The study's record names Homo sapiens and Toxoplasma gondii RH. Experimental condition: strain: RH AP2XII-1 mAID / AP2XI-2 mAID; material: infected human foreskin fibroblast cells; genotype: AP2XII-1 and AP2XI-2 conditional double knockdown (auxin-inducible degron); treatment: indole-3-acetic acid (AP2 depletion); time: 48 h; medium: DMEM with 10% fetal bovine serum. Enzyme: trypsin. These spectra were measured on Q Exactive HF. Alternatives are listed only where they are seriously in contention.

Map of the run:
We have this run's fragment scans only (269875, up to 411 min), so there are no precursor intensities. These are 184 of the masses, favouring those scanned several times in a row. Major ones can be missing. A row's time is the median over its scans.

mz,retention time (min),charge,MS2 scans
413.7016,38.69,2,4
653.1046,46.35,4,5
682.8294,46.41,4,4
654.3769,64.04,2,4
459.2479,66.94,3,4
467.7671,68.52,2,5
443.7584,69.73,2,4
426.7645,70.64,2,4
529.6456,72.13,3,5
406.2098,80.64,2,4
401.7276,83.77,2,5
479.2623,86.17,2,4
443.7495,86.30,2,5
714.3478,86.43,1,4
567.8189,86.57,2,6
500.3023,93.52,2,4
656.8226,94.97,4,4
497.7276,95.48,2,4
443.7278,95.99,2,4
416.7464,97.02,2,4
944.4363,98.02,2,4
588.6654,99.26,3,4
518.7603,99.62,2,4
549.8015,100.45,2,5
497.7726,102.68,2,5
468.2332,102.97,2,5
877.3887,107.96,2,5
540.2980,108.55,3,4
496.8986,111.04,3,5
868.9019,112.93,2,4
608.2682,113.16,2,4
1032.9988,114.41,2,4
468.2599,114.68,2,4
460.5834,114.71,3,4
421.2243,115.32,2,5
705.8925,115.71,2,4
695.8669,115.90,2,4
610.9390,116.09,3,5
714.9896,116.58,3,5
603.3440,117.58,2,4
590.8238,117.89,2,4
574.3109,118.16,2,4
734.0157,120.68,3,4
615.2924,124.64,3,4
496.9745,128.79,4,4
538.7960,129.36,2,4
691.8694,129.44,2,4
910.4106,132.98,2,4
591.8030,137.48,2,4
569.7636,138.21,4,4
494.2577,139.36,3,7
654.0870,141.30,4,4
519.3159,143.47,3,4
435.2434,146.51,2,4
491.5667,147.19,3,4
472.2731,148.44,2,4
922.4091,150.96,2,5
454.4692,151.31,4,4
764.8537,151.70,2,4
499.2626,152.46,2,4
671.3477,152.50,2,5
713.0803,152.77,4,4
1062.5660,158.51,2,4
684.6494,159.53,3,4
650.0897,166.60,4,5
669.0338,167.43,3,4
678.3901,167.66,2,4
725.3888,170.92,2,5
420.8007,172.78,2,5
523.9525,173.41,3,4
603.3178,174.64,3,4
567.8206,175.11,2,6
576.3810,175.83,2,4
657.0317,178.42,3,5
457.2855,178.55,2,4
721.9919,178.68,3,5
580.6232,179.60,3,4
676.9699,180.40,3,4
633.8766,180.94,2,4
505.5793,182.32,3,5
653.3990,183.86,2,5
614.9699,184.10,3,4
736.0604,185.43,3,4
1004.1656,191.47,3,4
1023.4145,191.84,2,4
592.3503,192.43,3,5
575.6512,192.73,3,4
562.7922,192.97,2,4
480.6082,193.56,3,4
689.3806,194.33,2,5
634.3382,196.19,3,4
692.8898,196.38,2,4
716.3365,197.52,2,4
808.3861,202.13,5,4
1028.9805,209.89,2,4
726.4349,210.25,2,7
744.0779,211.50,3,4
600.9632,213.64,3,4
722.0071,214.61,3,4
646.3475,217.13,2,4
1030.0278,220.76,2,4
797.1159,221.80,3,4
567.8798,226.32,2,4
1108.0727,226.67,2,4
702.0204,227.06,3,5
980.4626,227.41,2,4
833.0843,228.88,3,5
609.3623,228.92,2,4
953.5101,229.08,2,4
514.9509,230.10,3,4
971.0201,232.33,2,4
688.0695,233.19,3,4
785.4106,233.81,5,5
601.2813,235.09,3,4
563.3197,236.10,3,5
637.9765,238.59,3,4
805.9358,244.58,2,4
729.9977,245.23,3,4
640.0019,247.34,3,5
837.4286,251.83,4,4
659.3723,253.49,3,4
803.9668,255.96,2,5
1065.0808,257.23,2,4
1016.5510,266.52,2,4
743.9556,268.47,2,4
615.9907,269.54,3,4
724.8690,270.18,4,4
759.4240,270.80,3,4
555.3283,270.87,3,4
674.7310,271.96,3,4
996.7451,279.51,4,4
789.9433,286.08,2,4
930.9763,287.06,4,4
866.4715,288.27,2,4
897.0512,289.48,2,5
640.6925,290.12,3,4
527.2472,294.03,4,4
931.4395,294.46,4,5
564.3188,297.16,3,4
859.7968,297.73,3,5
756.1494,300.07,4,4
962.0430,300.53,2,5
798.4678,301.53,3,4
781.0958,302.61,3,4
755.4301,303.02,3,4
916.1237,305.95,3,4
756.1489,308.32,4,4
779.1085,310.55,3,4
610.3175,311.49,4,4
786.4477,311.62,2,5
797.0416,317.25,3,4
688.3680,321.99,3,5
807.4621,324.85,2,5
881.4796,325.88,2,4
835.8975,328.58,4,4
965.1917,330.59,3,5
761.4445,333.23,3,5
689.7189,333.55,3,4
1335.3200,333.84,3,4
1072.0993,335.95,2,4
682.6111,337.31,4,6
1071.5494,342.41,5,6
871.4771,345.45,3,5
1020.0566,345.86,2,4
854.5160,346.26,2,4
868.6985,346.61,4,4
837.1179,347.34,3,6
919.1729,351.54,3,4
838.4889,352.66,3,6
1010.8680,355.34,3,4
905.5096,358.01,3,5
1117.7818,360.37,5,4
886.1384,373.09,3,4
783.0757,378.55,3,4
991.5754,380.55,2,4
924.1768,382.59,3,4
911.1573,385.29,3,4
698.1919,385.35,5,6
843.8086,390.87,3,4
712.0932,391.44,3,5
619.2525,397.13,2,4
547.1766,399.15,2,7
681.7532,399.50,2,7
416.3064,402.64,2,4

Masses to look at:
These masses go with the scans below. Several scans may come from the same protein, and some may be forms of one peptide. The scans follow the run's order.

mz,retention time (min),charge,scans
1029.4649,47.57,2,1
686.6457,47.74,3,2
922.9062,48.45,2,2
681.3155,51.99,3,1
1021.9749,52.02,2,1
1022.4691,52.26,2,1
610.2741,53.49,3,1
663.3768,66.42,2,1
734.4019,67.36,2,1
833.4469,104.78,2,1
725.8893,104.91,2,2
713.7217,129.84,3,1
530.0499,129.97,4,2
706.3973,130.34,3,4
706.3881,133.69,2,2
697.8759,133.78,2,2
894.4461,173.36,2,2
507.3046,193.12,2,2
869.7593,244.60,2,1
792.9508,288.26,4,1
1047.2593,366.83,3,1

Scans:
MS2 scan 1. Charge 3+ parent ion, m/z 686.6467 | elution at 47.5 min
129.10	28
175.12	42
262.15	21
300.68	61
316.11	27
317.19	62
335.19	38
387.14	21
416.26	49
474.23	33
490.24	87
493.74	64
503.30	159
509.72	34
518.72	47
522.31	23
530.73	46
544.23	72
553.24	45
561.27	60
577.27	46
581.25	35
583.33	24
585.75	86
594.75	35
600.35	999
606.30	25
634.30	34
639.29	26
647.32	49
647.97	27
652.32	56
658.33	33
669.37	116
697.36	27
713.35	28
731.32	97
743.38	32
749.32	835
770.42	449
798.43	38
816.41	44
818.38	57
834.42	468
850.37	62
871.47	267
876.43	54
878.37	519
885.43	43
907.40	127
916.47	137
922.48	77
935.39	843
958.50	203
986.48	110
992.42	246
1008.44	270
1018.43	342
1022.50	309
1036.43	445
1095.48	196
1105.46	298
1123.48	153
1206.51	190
Fragment assignments: 175.12 is y1; 300.68 is y6(2+); 317.19 is y3; 335.19 is y7-H2O(2+); 416.26 is y4; 490.24 is b4; 503.30 is y5; 509.72 is b10-H2O(2+); 518.72 is b10(2+); 553.24 is b11-H2O(2+); 577.27 is b5; 600.35 is y6; 606.30 is a6; 634.30 is b6; 669.37 is y7-H2O; 731.32 is b7-H2O; 749.32 is b7; 770.42 is y8-CH4SO; 816.41 is y8-H2O; 834.42 is y8; 850.37 is a8; 871.47 is y9-CH4SO; 878.37 is b8; 907.40 is a9; 935.39 is b9; 958.50 is y10-CH4SO; 1008.44 is a10; 1018.43 is b10-H2O; 1022.50 is y10; 1036.43 is b10; 1095.48 is a11; 1105.46 is b11-H2O; 1123.48 is b11; 1206.51 is b12-H2O
Match: GRFESGDEGTSTM(ox)SPSVAAR
Reliability: firm, 99%
Runners-up: none in contention
Protein: Toxofilin (toxofilin, Q9NG25, Toxoplasma gondii)

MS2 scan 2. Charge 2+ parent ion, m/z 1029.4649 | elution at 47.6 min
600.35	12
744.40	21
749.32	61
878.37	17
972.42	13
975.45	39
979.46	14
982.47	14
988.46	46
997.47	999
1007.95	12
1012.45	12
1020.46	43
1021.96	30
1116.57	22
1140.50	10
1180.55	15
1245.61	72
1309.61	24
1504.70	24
Fragment assignments: 600.35 is y6; 749.32 is b7; 997.47 is precursor-CH4SO(2+); 1020.46 is precursor-H2O(2+); 1116.57 is y12-CH4SO; 1180.55 is y12; 1245.61 is y13-CH4SO; 1309.61 is y13
Match: GRFESGDEGTSTM(ox)SPSVAAR
Reliability: tentative, 60%
Runners-up: none in contention
Protein: Toxofilin (toxofilin, Q9NG25, Toxoplasma gondii), if the peptide is right

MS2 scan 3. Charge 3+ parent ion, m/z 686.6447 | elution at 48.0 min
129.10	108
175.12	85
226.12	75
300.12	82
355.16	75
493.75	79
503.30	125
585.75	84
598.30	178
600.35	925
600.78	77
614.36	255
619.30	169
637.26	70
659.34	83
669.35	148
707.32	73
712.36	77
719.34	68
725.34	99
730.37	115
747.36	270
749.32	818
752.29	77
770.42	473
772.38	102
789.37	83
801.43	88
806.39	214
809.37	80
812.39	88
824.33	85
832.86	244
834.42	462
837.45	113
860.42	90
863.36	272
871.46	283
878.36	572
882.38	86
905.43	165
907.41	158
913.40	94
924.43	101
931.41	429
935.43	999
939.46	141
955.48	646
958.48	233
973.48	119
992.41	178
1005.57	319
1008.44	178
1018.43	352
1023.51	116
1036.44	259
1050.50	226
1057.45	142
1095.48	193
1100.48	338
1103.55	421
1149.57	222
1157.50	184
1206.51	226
The same precursor as scan 1. Recurring here: scan 1's b7, b8, b10, y1, y5, y6 and y8.
Fragment assignments: 175.12 is y1; 503.30 is y5; 600.35 is y6; 749.32 is b7; 770.42 is y8-CH4SO; 834.42 is y8; 878.36 is b8; 1008.44 is a10; 1018.43 is b10-H2O; 1036.44 is b10; 1206.51 is b12-H2O
Match: GRFESGDEGTSTM(ox)SPSVAAR
Reliability: good, 90%
Runners-up: none in contention
Protein: Toxofilin (toxofilin, Q9NG25, Toxoplasma gondii)

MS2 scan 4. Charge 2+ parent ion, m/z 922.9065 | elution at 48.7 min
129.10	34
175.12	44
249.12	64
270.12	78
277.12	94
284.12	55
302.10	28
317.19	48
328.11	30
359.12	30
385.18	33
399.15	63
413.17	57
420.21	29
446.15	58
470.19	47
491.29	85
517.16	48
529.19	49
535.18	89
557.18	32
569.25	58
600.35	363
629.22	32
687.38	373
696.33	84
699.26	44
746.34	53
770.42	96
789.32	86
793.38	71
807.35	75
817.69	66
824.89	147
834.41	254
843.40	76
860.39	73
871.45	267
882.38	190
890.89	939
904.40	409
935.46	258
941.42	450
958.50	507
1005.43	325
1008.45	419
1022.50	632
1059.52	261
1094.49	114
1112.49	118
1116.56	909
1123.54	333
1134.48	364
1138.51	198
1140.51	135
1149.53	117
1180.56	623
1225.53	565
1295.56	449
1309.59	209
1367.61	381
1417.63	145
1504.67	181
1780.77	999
Against scan 3, the neutral mass is about 213.11 Da lighter. Recurring here: scan 3's y1, y6 and y8.
Fragment assignments: 175.12 is y1; 249.12 is a2; 277.12 is b2; 302.10 is int. GDE; 317.19 is y3; 359.12 is int. GDEG; 600.35 is y6; 687.38 is y7; 770.42 is y8-CH4SO; 834.41 is y8; 935.46 is y9; 958.50 is y10-CH4SO; 1022.50 is y10; 1116.56 is y12-CH4SO; 1123.54 is y11; 1180.56 is y12; 1309.59 is y13
Match: FESGDEGTSTM(ox)SPSVAAR
Reliability: firm, 99%
Runners-up: none in contention
Protein: Toxofilin (toxofilin, Q9NG25, Toxoplasma gondii)

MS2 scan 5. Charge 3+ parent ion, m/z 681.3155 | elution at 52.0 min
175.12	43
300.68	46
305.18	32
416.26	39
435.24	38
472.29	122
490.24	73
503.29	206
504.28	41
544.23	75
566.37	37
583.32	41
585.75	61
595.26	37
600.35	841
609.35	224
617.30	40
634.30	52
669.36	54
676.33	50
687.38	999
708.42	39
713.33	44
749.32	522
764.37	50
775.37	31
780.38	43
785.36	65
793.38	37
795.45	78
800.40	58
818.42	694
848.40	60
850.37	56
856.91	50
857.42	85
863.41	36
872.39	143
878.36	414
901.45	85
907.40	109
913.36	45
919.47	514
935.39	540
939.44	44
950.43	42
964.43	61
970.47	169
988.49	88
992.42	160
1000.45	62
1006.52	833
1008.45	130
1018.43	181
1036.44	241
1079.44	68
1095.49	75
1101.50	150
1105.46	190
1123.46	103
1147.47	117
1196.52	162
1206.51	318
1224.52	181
Relative to scan 3, the neutral mass is about 15.99 Da lighter. The peaks in common include scan 3's b7, b8, b10, y1, y5 and y6. Moved by the same mass: scan 3's y8 to 818.42.
Fragment assignments: 175.12 is y1; 300.68 is y6(2+); 416.26 is y4; 490.24 is b4; 503.29 is y5; 583.32 is y6-NH3; 600.35 is y6; 634.30 is b6; 687.38 is y7; 749.32 is b7; 818.42 is y8; 850.37 is a8; 878.36 is b8; 901.45 is y9-H2O; 907.40 is a9; 919.47 is y9; 935.39 is b9; 988.49 is y10-H2O; 1018.43 is b10-H2O; 1036.44 is b10; 1105.46 is b11-H2O; 1123.46 is b11; 1196.52 is a12; 1206.51 is b12-H2O; 1224.52 is b12
Match: GRFESGDEGTSTMSPSVAAR
Reliability: firm, 99%
Runners-up: none in contention
Protein: Toxofilin (toxofilin, Q9NG25, Toxoplasma gondii)
Apparently also in the isolation window: KPQVLPHSHVEEDTDPNSVHSIPR, charge 4, m/z 680.35; its peaks: 472.29 is y4; 566.37 is b5; 609.35 is y5; 708.42 is y6; 795.45 is y7

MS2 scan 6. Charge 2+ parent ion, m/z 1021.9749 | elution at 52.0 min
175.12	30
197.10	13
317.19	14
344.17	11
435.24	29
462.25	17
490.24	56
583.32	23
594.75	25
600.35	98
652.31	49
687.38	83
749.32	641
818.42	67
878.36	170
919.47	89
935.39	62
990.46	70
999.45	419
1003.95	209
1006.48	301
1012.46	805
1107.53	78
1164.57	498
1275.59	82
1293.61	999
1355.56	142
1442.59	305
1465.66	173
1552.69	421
Fragment assignments: 175.12 is y1; 197.10 is b2-NH3; 317.19 is y3; 344.17 is b3-NH3; 462.25 is a4; 490.24 is b4; 583.32 is y6-NH3; 600.35 is y6; 687.38 is y7; 749.32 is b7; 818.42 is y8; 878.36 is b8; 919.47 is y9; 935.39 is b9; 1012.46 is precursor-H2O(2+); 1164.57 is y12; 1275.59 is y13-H2O; 1293.61 is y13; 1355.56 is b13; 1442.59 is b14; 1465.66 is y15; 1552.69 is y16
Match: GRFESGDEGTSTMSPSVAAR picked at isotope +1
Reliability: firm, 99%
Runners-up: none in contention
Protein: Toxofilin (toxofilin, Q9NG25, Toxoplasma gondii)

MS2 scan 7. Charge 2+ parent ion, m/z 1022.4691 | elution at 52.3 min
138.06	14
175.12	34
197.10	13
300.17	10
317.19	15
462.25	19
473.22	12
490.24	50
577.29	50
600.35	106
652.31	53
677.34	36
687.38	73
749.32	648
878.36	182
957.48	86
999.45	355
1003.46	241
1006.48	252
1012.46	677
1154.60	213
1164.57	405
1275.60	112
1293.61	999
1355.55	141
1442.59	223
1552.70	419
Fragment assignments: 175.12 is y1; 197.10 is b2-NH3; 300.17 is y3-NH3; 317.19 is y3; 462.25 is a4; 473.22 is b4-NH3; 490.24 is b4; 600.35 is y6; 687.38 is y7; 749.32 is b7; 878.36 is b8; 1012.46 is precursor-H2O(2+); 1164.57 is y12; 1275.60 is y13-H2O; 1293.61 is y13; 1355.55 is b13; 1442.59 is b14; 1552.70 is y16
Match: GRFESGDEGTSTMSPSVAAR picked at isotope +2
Reliability: good, 90%
Runners-up: none in contention
Protein: Toxofilin (toxofilin, Q9NG25, Toxoplasma gondii)

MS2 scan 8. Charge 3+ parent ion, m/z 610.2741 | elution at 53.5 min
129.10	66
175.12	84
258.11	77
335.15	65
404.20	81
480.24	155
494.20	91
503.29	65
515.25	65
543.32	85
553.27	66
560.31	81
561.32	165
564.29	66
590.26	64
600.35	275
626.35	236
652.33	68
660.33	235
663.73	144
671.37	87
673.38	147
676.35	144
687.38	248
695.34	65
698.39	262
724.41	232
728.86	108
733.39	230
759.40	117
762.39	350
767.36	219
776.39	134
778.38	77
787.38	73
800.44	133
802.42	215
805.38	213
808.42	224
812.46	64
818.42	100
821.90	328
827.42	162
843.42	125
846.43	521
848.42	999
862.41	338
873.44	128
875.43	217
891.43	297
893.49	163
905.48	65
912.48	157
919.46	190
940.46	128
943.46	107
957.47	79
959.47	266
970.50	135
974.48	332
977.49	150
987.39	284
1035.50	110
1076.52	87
Relative to scan 4, the neutral mass is about 16.00 Da lighter. The peaks in common include that scan's y1, y6 and y7. Moved by the same mass: that scan's y8 to 818.42.
Fragment assignments: 175.12 is y1; 503.29 is y5; 600.35 is y6; 687.38 is y7; 818.42 is y8
Match: FESGDEGTSTMSPSVAAR
Reliability: good, 90%
Runners-up: none in contention
Protein: Toxofilin (toxofilin, Q9NG25, Toxoplasma gondii)

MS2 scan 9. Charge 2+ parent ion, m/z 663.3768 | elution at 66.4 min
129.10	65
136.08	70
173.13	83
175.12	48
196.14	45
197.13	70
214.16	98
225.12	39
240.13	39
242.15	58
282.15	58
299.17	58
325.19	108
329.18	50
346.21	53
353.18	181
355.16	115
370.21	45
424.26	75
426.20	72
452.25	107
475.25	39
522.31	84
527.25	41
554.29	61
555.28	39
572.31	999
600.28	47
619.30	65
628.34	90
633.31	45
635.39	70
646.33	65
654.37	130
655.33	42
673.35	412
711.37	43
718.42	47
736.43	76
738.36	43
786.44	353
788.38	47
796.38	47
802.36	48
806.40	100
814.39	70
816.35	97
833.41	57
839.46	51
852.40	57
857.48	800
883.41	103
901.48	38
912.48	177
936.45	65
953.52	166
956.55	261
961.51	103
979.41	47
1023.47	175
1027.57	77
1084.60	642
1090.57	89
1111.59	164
Fragment assignments: 129.10 is y1-H2O; 214.16 is a2; 225.12 is b2-NH3; 242.15 is b2; 282.15 is b3-NH3; 299.17 is b3; 329.18 is y3-NH3; 346.21 is y3; 353.18 is b4-NH3; 355.16 is int. PEQ; 370.21 is b4; 426.20 is int. PEQA; 452.25 is b5-NH3; 475.25 is y4; 522.31 is b6-H2O; 555.28 is y5-NH3; 572.31 is y5; 635.39 is b7-H2O; 654.37 is precursor-H2O(2+); 673.35 is y6; 786.44 is y7; 839.46 is y8-H2O; 857.48 is y8; 956.55 is y9; 1084.60 is y11
Match: QLGAVALTPEQAK
Reliability: firm, 99%
Runners-up: none in contention
Protein: Toxofilin (toxofilin, Q9NG25, Toxoplasma gondii)

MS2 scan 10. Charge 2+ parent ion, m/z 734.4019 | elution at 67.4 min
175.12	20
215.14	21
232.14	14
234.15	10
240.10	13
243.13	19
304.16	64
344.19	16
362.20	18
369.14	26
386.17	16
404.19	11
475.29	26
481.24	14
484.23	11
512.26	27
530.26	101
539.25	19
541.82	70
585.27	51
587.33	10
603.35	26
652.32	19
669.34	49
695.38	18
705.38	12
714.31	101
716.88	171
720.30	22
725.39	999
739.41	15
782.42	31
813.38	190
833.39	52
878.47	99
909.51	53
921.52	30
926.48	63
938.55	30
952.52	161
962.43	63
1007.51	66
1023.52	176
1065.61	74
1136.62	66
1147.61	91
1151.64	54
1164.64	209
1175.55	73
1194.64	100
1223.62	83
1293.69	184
Fragment assignments: 175.12 is y1; 240.10 is b2-NH3; 304.16 is y2; 369.14 is b3-NH3; 386.17 is b3; 481.24 is b4-H2O; 530.26 is y4; 539.25 is b5-NH3; 541.82 is y9(2+); 669.34 is y5-NH3; 725.39 is precursor-H2O(2+); 782.42 is y6-NH3; 921.52 is b8-NH3; 938.55 is b8; 952.52 is y8-NH3; 1065.61 is y9-NH3; 1147.61 is b10-NH3; 1164.64 is b10; 1194.64 is y10-NH3; 1293.69 is b11
Match: QQELGLLRPEER
Reliability: good, 90%
Runners-up: none in contention
Protein: Toxofilin (toxofilin, Q9NG25, Toxoplasma gondii)
Apparently also in the isolation window: LETNEFQQLQSK, charge 2, m/z 732.87; its peaks: 234.15 is y2; 243.13 is b2; 362.20 is y3; 475.29 is y4; 603.35 is y5; 878.47 is y7

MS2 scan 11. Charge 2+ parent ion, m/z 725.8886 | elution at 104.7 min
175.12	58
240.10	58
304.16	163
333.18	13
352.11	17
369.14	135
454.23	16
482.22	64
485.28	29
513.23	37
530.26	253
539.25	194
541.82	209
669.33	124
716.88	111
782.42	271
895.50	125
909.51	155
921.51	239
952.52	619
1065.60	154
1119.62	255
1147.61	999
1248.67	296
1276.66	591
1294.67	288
Against scan 10, the neutral mass is about 17.03 Da lighter. The peaks in common include scan 10's y1, y2, y4 and y9(2+). Moved by the same mass: scan 10's b3 to 369.14, b8 to 921.51, b10 to 1147.61, b11 to 1276.66.
Fragment assignments: 175.12 is y1; 240.10 is b2; 304.16 is y2; 352.11 is b3-NH3; 369.14 is b3; 454.23 is a4; 482.22 is b4; 485.28 is y8(2+); 513.23 is y4-NH3; 530.26 is y4; 539.25 is b5; 541.82 is y9(2+); 669.33 is y5-NH3; 716.88 is precursor-H2O(2+); 782.42 is y6-NH3; 895.50 is y7-NH3; 921.51 is b8; 952.52 is y8-NH3; 1065.60 is y9-NH3; 1119.62 is a10; 1147.61 is b10; 1248.67 is a11; 1276.66 is b11
Match: (pyro)-QQELGLLRPEER
Reliability: firm, 99%
Runners-up: none in contention
Protein: Toxofilin (toxofilin, Q9NG25, Toxoplasma gondii)

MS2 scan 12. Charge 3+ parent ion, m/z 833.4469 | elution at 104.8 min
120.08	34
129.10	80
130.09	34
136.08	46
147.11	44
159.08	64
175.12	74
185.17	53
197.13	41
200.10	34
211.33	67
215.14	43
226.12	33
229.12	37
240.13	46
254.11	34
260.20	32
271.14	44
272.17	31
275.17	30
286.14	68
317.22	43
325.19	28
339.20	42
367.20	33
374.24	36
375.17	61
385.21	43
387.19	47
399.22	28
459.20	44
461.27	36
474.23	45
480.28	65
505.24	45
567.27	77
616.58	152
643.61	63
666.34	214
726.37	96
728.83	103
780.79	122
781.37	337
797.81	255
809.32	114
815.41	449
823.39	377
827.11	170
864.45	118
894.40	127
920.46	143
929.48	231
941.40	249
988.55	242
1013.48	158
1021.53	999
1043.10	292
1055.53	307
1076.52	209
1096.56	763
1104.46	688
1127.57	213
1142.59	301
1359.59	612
Fragment assignments: 129.10 is y1-H2O; 130.09 is y1-NH3; 147.11 is y1; 200.10 is b2; 254.11 is b3-NH3; 271.14 is b3; 317.22 is y3; 367.20 is b4-NH3; 374.24 is y4; 461.27 is y5; 827.11 is precursor-NH3(3+); 988.55 is y11; 1021.53 is y20(2+)
Match: QAALAGQILNEQRDASGALQSGAVK picked at isotope +2
Reliability: good, 85%
Runners-up: none in contention
Protein: Toxofilin (toxofilin, Q9NG25, Toxoplasma gondii)

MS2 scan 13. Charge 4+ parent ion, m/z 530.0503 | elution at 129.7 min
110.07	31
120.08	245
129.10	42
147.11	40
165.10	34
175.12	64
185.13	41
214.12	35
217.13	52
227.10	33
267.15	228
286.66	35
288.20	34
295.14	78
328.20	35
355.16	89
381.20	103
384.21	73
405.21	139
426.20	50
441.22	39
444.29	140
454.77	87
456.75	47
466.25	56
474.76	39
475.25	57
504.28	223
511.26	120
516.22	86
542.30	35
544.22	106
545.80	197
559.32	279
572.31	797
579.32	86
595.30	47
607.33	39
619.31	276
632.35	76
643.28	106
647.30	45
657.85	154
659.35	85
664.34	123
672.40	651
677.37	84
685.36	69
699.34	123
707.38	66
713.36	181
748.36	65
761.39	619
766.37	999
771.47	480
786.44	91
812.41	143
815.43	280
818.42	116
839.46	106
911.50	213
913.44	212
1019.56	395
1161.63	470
Relative to scan 9, this peptide measures about 791.43 Da heavier. Recurring here: that scan's y4, y5 and y7. Moved by the same mass: that scan's b4 to 1161.63 (b12 here).
Fragment assignments: 110.07 is imm(H); 129.10 is y1-H2O; 147.11 is y1; 214.12 is b3; 286.66 is y5(2+); 328.20 is y3-H2O; 475.25 is y4; 545.80 is b11(2+); 572.31 is y5; 786.44 is y7; 839.46 is y8-H2O; 1161.63 is b12
Match: AAALQTVHQLGAVALTPEQAK
Reliability: good, 90%
Runners-up: none in contention
Protein: Toxofilin (toxofilin, Q9NG25, Toxoplasma gondii)
Apparently also in the isolation window: FFFDVGSNK, charge 2, m/z 530.76; its peaks: 295.14 is b2; 405.21 is y4; 504.28 is y5; 619.31 is y6; 766.37 is y7; 913.44 is y8

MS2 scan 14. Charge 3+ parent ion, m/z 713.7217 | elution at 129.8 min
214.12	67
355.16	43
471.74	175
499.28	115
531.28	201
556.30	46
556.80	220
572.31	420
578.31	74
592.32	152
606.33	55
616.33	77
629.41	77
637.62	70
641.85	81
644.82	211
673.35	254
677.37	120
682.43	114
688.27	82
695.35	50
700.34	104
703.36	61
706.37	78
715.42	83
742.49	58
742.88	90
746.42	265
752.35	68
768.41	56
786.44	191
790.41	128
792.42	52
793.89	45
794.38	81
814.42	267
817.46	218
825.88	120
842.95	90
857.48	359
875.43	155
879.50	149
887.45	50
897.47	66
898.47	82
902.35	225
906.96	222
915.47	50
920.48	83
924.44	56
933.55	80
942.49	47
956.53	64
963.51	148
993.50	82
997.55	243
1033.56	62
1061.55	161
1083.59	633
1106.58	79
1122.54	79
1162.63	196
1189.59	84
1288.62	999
Fragment assignments: none
Match: none found

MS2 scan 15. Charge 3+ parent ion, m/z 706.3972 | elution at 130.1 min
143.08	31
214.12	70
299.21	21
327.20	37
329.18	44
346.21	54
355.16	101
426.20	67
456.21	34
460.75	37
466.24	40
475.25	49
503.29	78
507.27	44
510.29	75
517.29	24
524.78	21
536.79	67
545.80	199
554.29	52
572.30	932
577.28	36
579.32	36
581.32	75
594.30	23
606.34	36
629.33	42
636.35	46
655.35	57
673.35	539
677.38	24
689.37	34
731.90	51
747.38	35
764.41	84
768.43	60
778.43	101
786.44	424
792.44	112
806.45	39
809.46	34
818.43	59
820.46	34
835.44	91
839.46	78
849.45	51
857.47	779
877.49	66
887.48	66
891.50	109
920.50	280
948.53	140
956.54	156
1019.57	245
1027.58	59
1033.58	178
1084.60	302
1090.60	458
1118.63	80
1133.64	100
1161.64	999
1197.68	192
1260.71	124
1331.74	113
Same neutral mass as scan 13, in a different charge state and at about the same time. Shared peaks include that scan's b3, b11(2+), b12, y4, y5 and y7.
Fragment assignments: 143.08 is b2; 214.12 is b3; 299.21 is a4; 327.20 is b4; 329.18 is y3-NH3; 346.21 is y3; 355.16 is int. PEQ; 426.20 is int. PEQA; 456.21 is int. TPEQ; 460.75 is b9(2+); 466.24 is int. QTVH; 475.25 is y4; 517.29 is b10(2+); 536.79 is b11-H2O(2+); 545.80 is b11(2+); 554.29 is y5-H2O; 572.30 is y5; 581.32 is b12(2+); 655.35 is y6-H2O; 673.35 is y6; 731.90 is y14(2+); 768.43 is y7-H2O; 786.44 is y7; 792.44 is b8; 839.46 is y8-H2O; 857.47 is y8; 877.49 is b18-H2O(2+); 887.48 is y17-NH3(2+); 920.50 is b9; 956.54 is y9; 1027.58 is y10; 1033.58 is b10; 1084.60 is y11; 1090.60 is b11; 1133.64 is a12; 1161.64 is b12; 1197.68 is y12; 1260.71 is b13; 1331.74 is b14
Match: AAALQTVHQLGAVALTPEQAK
Reliability: firm, 99%
Runners-up: none in contention
Protein: Toxofilin (toxofilin, Q9NG25, Toxoplasma gondii)

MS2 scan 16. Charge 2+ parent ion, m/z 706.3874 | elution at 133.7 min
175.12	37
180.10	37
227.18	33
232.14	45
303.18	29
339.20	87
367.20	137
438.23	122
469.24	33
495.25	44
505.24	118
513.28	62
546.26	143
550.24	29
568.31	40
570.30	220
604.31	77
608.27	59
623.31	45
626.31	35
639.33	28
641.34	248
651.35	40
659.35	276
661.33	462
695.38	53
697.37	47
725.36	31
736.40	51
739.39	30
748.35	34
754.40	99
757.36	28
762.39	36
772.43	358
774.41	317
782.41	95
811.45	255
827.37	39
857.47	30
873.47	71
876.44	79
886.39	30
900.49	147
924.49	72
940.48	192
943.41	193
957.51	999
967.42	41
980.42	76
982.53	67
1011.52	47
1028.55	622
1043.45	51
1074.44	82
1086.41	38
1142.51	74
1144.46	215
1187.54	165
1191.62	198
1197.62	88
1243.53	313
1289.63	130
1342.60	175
Fragment assignments: 175.12 is y1; 227.18 is int. IL; 303.18 is y2; 367.20 is b4-NH3; 438.23 is b5-NH3; 495.25 is b6-NH3; 546.26 is y4; 641.34 is y5-H2O; 659.35 is y5; 736.40 is b8-NH3; 772.43 is y6; 900.49 is y7; 940.48 is y8-NH3; 957.51 is y8; 1011.52 is y9-NH3; 1028.55 is y9
Match: QAALAGQILNEQR
Reliability: firm, 99%
Runners-up: none in contention
Protein: Toxofilin (toxofilin, Q9NG25, Toxoplasma gondii)
Apparently also in the isolation window: AEGGFDIHSDDVVLGVTGDGR, charge 3, m/z 706.00; its peaks: 232.14 is y2; 505.24 is y5; 604.31 is y6; 661.33 is y7; 774.41 is y8; 827.37 is b8; 873.47 is y9; 1144.46 is b11; 1243.53 is b12; 1342.60 is b13

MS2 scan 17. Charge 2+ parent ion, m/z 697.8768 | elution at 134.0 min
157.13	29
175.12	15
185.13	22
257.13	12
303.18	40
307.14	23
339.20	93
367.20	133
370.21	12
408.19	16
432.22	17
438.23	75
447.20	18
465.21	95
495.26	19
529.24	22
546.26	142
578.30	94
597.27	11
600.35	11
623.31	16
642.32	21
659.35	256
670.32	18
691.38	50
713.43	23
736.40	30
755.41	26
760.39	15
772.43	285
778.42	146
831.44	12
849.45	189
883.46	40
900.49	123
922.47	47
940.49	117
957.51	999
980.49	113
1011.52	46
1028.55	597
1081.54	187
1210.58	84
Against scan 16, the neutral mass is about 17.02 Da lighter. Recurring here: that scan's y1, y2, y4, y5, y6, y7, y8 and y9.
Fragment assignments: 175.12 is y1; 257.13 is int. AGQ; 303.18 is y2; 339.20 is a4; 367.20 is b4; 370.21 is int. LAGQ; 432.22 is y3; 438.23 is b5; 495.26 is b6; 529.24 is y4-NH3; 546.26 is y4; 623.31 is b7; 642.32 is y5-NH3; 659.35 is y5; 736.40 is b8; 755.41 is y6-NH3; 772.43 is y6; 883.46 is y7-NH3; 900.49 is y7; 940.49 is y8-NH3; 957.51 is y8; 1011.52 is y9-NH3; 1028.55 is y9
Match: (pyro)-QAALAGQILNEQR
Reliability: firm, 99%
Runners-up: none in contention
Protein: Toxofilin (toxofilin, Q9NG25, Toxoplasma gondii)
Apparently also in the isolation window: ALETMASLIGTC(cam)K, charge 2, m/z 697.86; its peaks: 185.13 is b2; 307.14 is y2; 408.19 is y3; 465.21 is y4; 578.30 is y5; 691.38 is y6; 778.42 is y7; 849.45 is y8; 980.49 is y9; 1081.54 is y10; 1210.58 is y11

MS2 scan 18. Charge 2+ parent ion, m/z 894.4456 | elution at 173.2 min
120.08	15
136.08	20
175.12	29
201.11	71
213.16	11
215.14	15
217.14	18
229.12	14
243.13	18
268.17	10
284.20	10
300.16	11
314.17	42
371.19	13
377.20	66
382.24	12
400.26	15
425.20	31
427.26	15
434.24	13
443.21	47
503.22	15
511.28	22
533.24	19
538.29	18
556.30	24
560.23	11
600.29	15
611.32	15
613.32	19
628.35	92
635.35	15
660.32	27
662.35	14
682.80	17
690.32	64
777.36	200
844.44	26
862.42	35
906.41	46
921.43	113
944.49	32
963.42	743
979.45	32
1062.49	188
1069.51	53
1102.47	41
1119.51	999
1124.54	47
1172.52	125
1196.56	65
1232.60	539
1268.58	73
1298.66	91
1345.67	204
Fragment assignments: 175.12 is y1; 215.14 is a2; 243.13 is b2; 284.20 is int. LLG; 314.17 is b3; 377.20 is y3; 425.20 is b4-H2O; 427.26 is int. LAEL; 443.21 is b4; 538.29 is b5-H2O; 556.30 is b5; 690.32 is y6; 777.36 is y7; 906.41 is y8; 963.42 is y9; 1062.49 is y10; 1102.47 is y11-NH3; 1119.51 is y11; 1232.60 is y12; 1345.67 is y13
Match: ELAELLGVGESPTDAMR
Reliability: firm, 99%
Runners-up: none in contention
Protein: CD2 antigen cytoplasmic tail-binding protein 2 (TGVEG_217010, A0A125YRA6, Toxoplasma gondii)
Apparently also in the isolation window: EVAAFAQFGSDLDASTR, charge 2, m/z 892.93; its peaks: 229.12 is b2; 300.16 is b3; 371.19 is b4; 434.24 is y4; 662.35 is y6; 921.43 is y9; 1196.56 is y11

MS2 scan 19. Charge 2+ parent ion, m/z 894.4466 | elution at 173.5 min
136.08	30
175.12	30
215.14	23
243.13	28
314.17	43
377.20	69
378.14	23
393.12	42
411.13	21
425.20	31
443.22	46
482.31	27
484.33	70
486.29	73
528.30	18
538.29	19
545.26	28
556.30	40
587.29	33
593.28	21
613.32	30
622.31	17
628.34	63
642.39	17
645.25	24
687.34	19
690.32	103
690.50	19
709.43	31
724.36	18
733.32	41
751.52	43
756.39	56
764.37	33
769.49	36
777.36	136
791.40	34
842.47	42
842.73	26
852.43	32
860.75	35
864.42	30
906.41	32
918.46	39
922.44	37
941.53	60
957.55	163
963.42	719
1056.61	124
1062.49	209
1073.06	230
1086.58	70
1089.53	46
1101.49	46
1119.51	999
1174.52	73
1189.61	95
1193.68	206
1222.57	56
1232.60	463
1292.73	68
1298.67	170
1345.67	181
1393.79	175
Same precursor as scan 18 and at about the same time. The peaks in common include scan 18's y3, y6, y7, y9, y10, y11, y12 and y13.
Fragment assignments: 175.12 is y1; 215.14 is a2; 243.13 is b2; 314.17 is b3; 377.20 is y3; 425.20 is b4-H2O; 443.22 is b4; 528.30 is a5; 538.29 is b5-H2O; 556.30 is b5; 593.28 is y5; 690.32 is y6; 777.36 is y7; 963.42 is y9; 1062.49 is y10; 1119.51 is y11; 1232.60 is y12; 1345.67 is y13
Match: ELAELLGVGESPTDAMR
Reliability: firm, 99%
Runners-up: none in contention
Protein: CD2 antigen cytoplasmic tail-binding protein 2 (TGVEG_217010, A0A125YRA6, Toxoplasma gondii)

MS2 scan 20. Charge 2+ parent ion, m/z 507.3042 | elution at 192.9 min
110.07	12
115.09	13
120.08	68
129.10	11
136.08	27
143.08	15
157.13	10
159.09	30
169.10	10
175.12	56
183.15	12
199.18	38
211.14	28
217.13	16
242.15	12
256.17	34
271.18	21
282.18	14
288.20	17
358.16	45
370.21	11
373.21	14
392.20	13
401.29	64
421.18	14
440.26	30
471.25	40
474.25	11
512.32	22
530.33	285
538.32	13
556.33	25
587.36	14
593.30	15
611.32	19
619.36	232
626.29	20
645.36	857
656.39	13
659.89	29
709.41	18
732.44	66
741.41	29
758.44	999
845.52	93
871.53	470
Fragment assignments: 115.09 is a2; 143.08 is b2; 175.12 is y1; 256.17 is b3; 271.18 is y2-NH3; 288.20 is y2; 358.16 is int. LDE; 401.29 is y3; 471.25 is int. LLDE; 512.32 is y4-H2O; 530.33 is y4; 645.36 is y5; 758.44 is y6; 871.53 is y7
Match: AALLDEILR
Reliability: firm, 99%
Runners-up: none in contention
Protein: Toxofilin (toxofilin, Q9NG25, Toxoplasma gondii)

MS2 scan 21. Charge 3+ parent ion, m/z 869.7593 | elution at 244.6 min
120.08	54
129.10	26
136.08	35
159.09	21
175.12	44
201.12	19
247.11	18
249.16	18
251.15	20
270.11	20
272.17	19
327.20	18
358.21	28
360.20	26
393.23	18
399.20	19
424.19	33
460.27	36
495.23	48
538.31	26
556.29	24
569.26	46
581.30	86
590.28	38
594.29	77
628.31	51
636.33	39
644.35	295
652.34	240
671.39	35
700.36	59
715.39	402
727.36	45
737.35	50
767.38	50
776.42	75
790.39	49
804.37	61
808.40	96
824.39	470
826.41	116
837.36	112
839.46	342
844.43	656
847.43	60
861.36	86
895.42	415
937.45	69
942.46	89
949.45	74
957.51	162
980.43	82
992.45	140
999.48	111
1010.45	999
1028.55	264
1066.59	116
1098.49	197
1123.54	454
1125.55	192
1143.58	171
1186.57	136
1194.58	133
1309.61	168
Fragment assignments: 120.08 is imm(F); 159.09 is imm(W); 175.12 is y1; 358.21 is b3; 393.23 is y3; 581.30 is y5; 652.34 is y6; 767.38 is y7; 790.39 is b15-H2O(2+); 824.39 is y8; 895.42 is y9; 942.46 is b9; 992.45 is y10-H2O; 999.48 is b10; 1010.45 is y10; 1123.54 is y11; 1125.55 is y22(2+); 1194.58 is y12; 1309.61 is y13
Match: TKQPAMVADGWLDAIDAGDASTAFR
Reliability: firm, 99%
Runners-up: none in contention
Protein: CD2 antigen cytoplasmic tail-binding protein 2 (TGVEG_217010, A0A125YRA6, Toxoplasma gondii)

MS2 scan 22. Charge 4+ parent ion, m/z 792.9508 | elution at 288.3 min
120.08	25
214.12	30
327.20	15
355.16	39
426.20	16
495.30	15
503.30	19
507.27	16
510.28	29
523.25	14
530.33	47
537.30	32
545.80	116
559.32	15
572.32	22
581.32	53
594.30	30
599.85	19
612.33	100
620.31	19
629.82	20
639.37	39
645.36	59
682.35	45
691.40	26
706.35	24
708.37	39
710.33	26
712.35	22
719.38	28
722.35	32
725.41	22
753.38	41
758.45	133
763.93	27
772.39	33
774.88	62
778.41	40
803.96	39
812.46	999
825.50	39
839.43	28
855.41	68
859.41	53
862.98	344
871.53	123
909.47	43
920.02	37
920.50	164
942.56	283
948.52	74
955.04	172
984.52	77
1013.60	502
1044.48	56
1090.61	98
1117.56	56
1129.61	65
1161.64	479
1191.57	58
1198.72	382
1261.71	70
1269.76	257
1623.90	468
Relative to scan 13, this peptide measures about 1051.60 Da heavier. Recurring here: scan 13's b3, b11(2+) and b12. Shifted by that mass, divided by the ion's charge: scan 13's y1 to 1198.72 (y10 here), y5 to 1623.90 (y14 here), y5(2+) to 812.46 (y14(2+) here).
Fragment assignments: 214.12 is b3; 327.20 is b4; 355.16 is int. PEQ; 426.20 is int. PEQA; 530.33 is y4; 537.30 is b11-NH3(2+); 545.80 is b11(2+); 572.32 is b12-H2O(2+); 581.32 is b12(2+); 645.36 is y5; 682.35 is int. PEQAK(cam)A; 758.45 is y6; 763.93 is y13(2+); 812.46 is y14(2+); 862.98 is y15(2+); 871.53 is y7; 920.50 is b9; 942.56 is y8; 955.04 is y17(2+); 1013.60 is y9; 1090.61 is b11; 1161.64 is b12; 1198.72 is y10; 1269.76 is y11; 1623.90 is y14
Match: AAALQTVHQLGAVALTPEQAK(cam)AALLDEILR
Reliability: good, 90%
Runners-up: none in contention
Protein: Toxofilin (toxofilin, Q9NG25, Toxoplasma gondii)

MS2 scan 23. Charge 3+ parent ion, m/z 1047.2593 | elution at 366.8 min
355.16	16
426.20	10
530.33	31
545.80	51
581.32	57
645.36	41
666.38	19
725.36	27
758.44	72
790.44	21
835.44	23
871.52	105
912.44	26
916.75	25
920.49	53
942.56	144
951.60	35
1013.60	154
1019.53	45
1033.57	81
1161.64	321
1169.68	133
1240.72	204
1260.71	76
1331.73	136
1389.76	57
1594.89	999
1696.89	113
Against scan 22, the neutral mass is about 29.02 Da lighter. Shared peaks include scan 22's b12, b12(2+), y4, y5, y6, y7, y8 and y9. Shifted by that mass: scan 22's y10 to 1169.68, y11 to 1240.72, y14 to 1594.89.
Fragment assignments: 355.16 is int. PEQ; 426.20 is int. PEQA; 530.33 is y4; 545.80 is b11(2+); 581.32 is b12(2+); 645.36 is y5; 666.38 is b14(2+); 758.44 is y6; 871.52 is y7; 920.49 is b9; 942.56 is y8; 1013.60 is y9; 1033.57 is b10; 1161.64 is b12; 1169.68 is y10; 1240.72 is y11; 1260.71 is b13; 1331.73 is b14; 1594.89 is y14
Match: AAALQTVHQLGAVALTPEQAK(fo)AALLDEILR
Reliability: good, 90%
Runners-up: none in contention
Protein: Toxofilin (toxofilin, Q9NG25, Toxoplasma gondii)

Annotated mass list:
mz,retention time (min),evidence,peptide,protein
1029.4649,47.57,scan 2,GRFESGDEGTSTM(ox)SPSVAAR (uncertain),"toxofilin, if the peptide is right"
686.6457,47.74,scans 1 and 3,GRFESGDEGTSTM(ox)SPSVAAR,toxofilin
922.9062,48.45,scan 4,FESGDEGTSTM(ox)SPSVAAR,toxofilin
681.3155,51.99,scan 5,GRFESGDEGTSTMSPSVAAR,toxofilin
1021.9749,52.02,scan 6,GRFESGDEGTSTMSPSVAAR picked at isotope +1,toxofilin
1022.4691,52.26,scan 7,GRFESGDEGTSTMSPSVAAR picked at isotope +2,toxofilin
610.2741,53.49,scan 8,FESGDEGTSTMSPSVAAR,toxofilin
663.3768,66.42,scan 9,QLGAVALTPEQAK,toxofilin
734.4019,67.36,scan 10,QQELGLLRPEER,toxofilin
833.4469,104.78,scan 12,QAALAGQILNEQRDASGALQSGAVK picked at isotope +2,toxofilin
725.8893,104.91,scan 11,(pyro)-QQELGLLRPEER,toxofilin
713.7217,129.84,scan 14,no label,-
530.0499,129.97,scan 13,AAALQTVHQLGAVALTPEQAK,toxofilin
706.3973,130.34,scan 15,AAALQTVHQLGAVALTPEQAK,toxofilin
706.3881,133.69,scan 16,QAALAGQILNEQR,toxofilin
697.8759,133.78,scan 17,(pyro)-QAALAGQILNEQR,toxofilin
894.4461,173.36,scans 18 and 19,ELAELLGVGESPTDAMR,CD2 antigen cytoplasmic tail-binding protein 2 (A0A125YRA6)
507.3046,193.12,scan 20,AALLDEILR,toxofilin
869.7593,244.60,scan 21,TKQPAMVADGWLDAIDAGDASTAFR,CD2 antigen cytoplasmic tail-binding protein 2 (A0A125YRA6)
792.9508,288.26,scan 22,AAALQTVHQLGAVALTPEQAK(cam)AALLDEILR,toxofilin
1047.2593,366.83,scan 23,AAALQTVHQLGAVALTPEQAK(fo)AALLDEILR,toxofilin

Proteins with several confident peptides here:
- Scans 1, 3, 4, 5, 6, 7, 8, 9, 10, 11, 12, 13, 15, 16, 17, 20, 22 and 23: 9 peptides of Toxofilin (toxofilin, Q9NG25, Toxoplasma gondii). These scans cover residues 49-80, 88-117 and 184-208 of its 245 residues. Scan 2 may belong here too.
- Scans 18, 19 and 21: 2 peptides of CD2 antigen cytoplasmic tail-binding protein 2 (TGVEG_217010, A0A125YRA6, Toxoplasma gondii). These scans cover residues 146-170 and 199-215 of its 565 residues.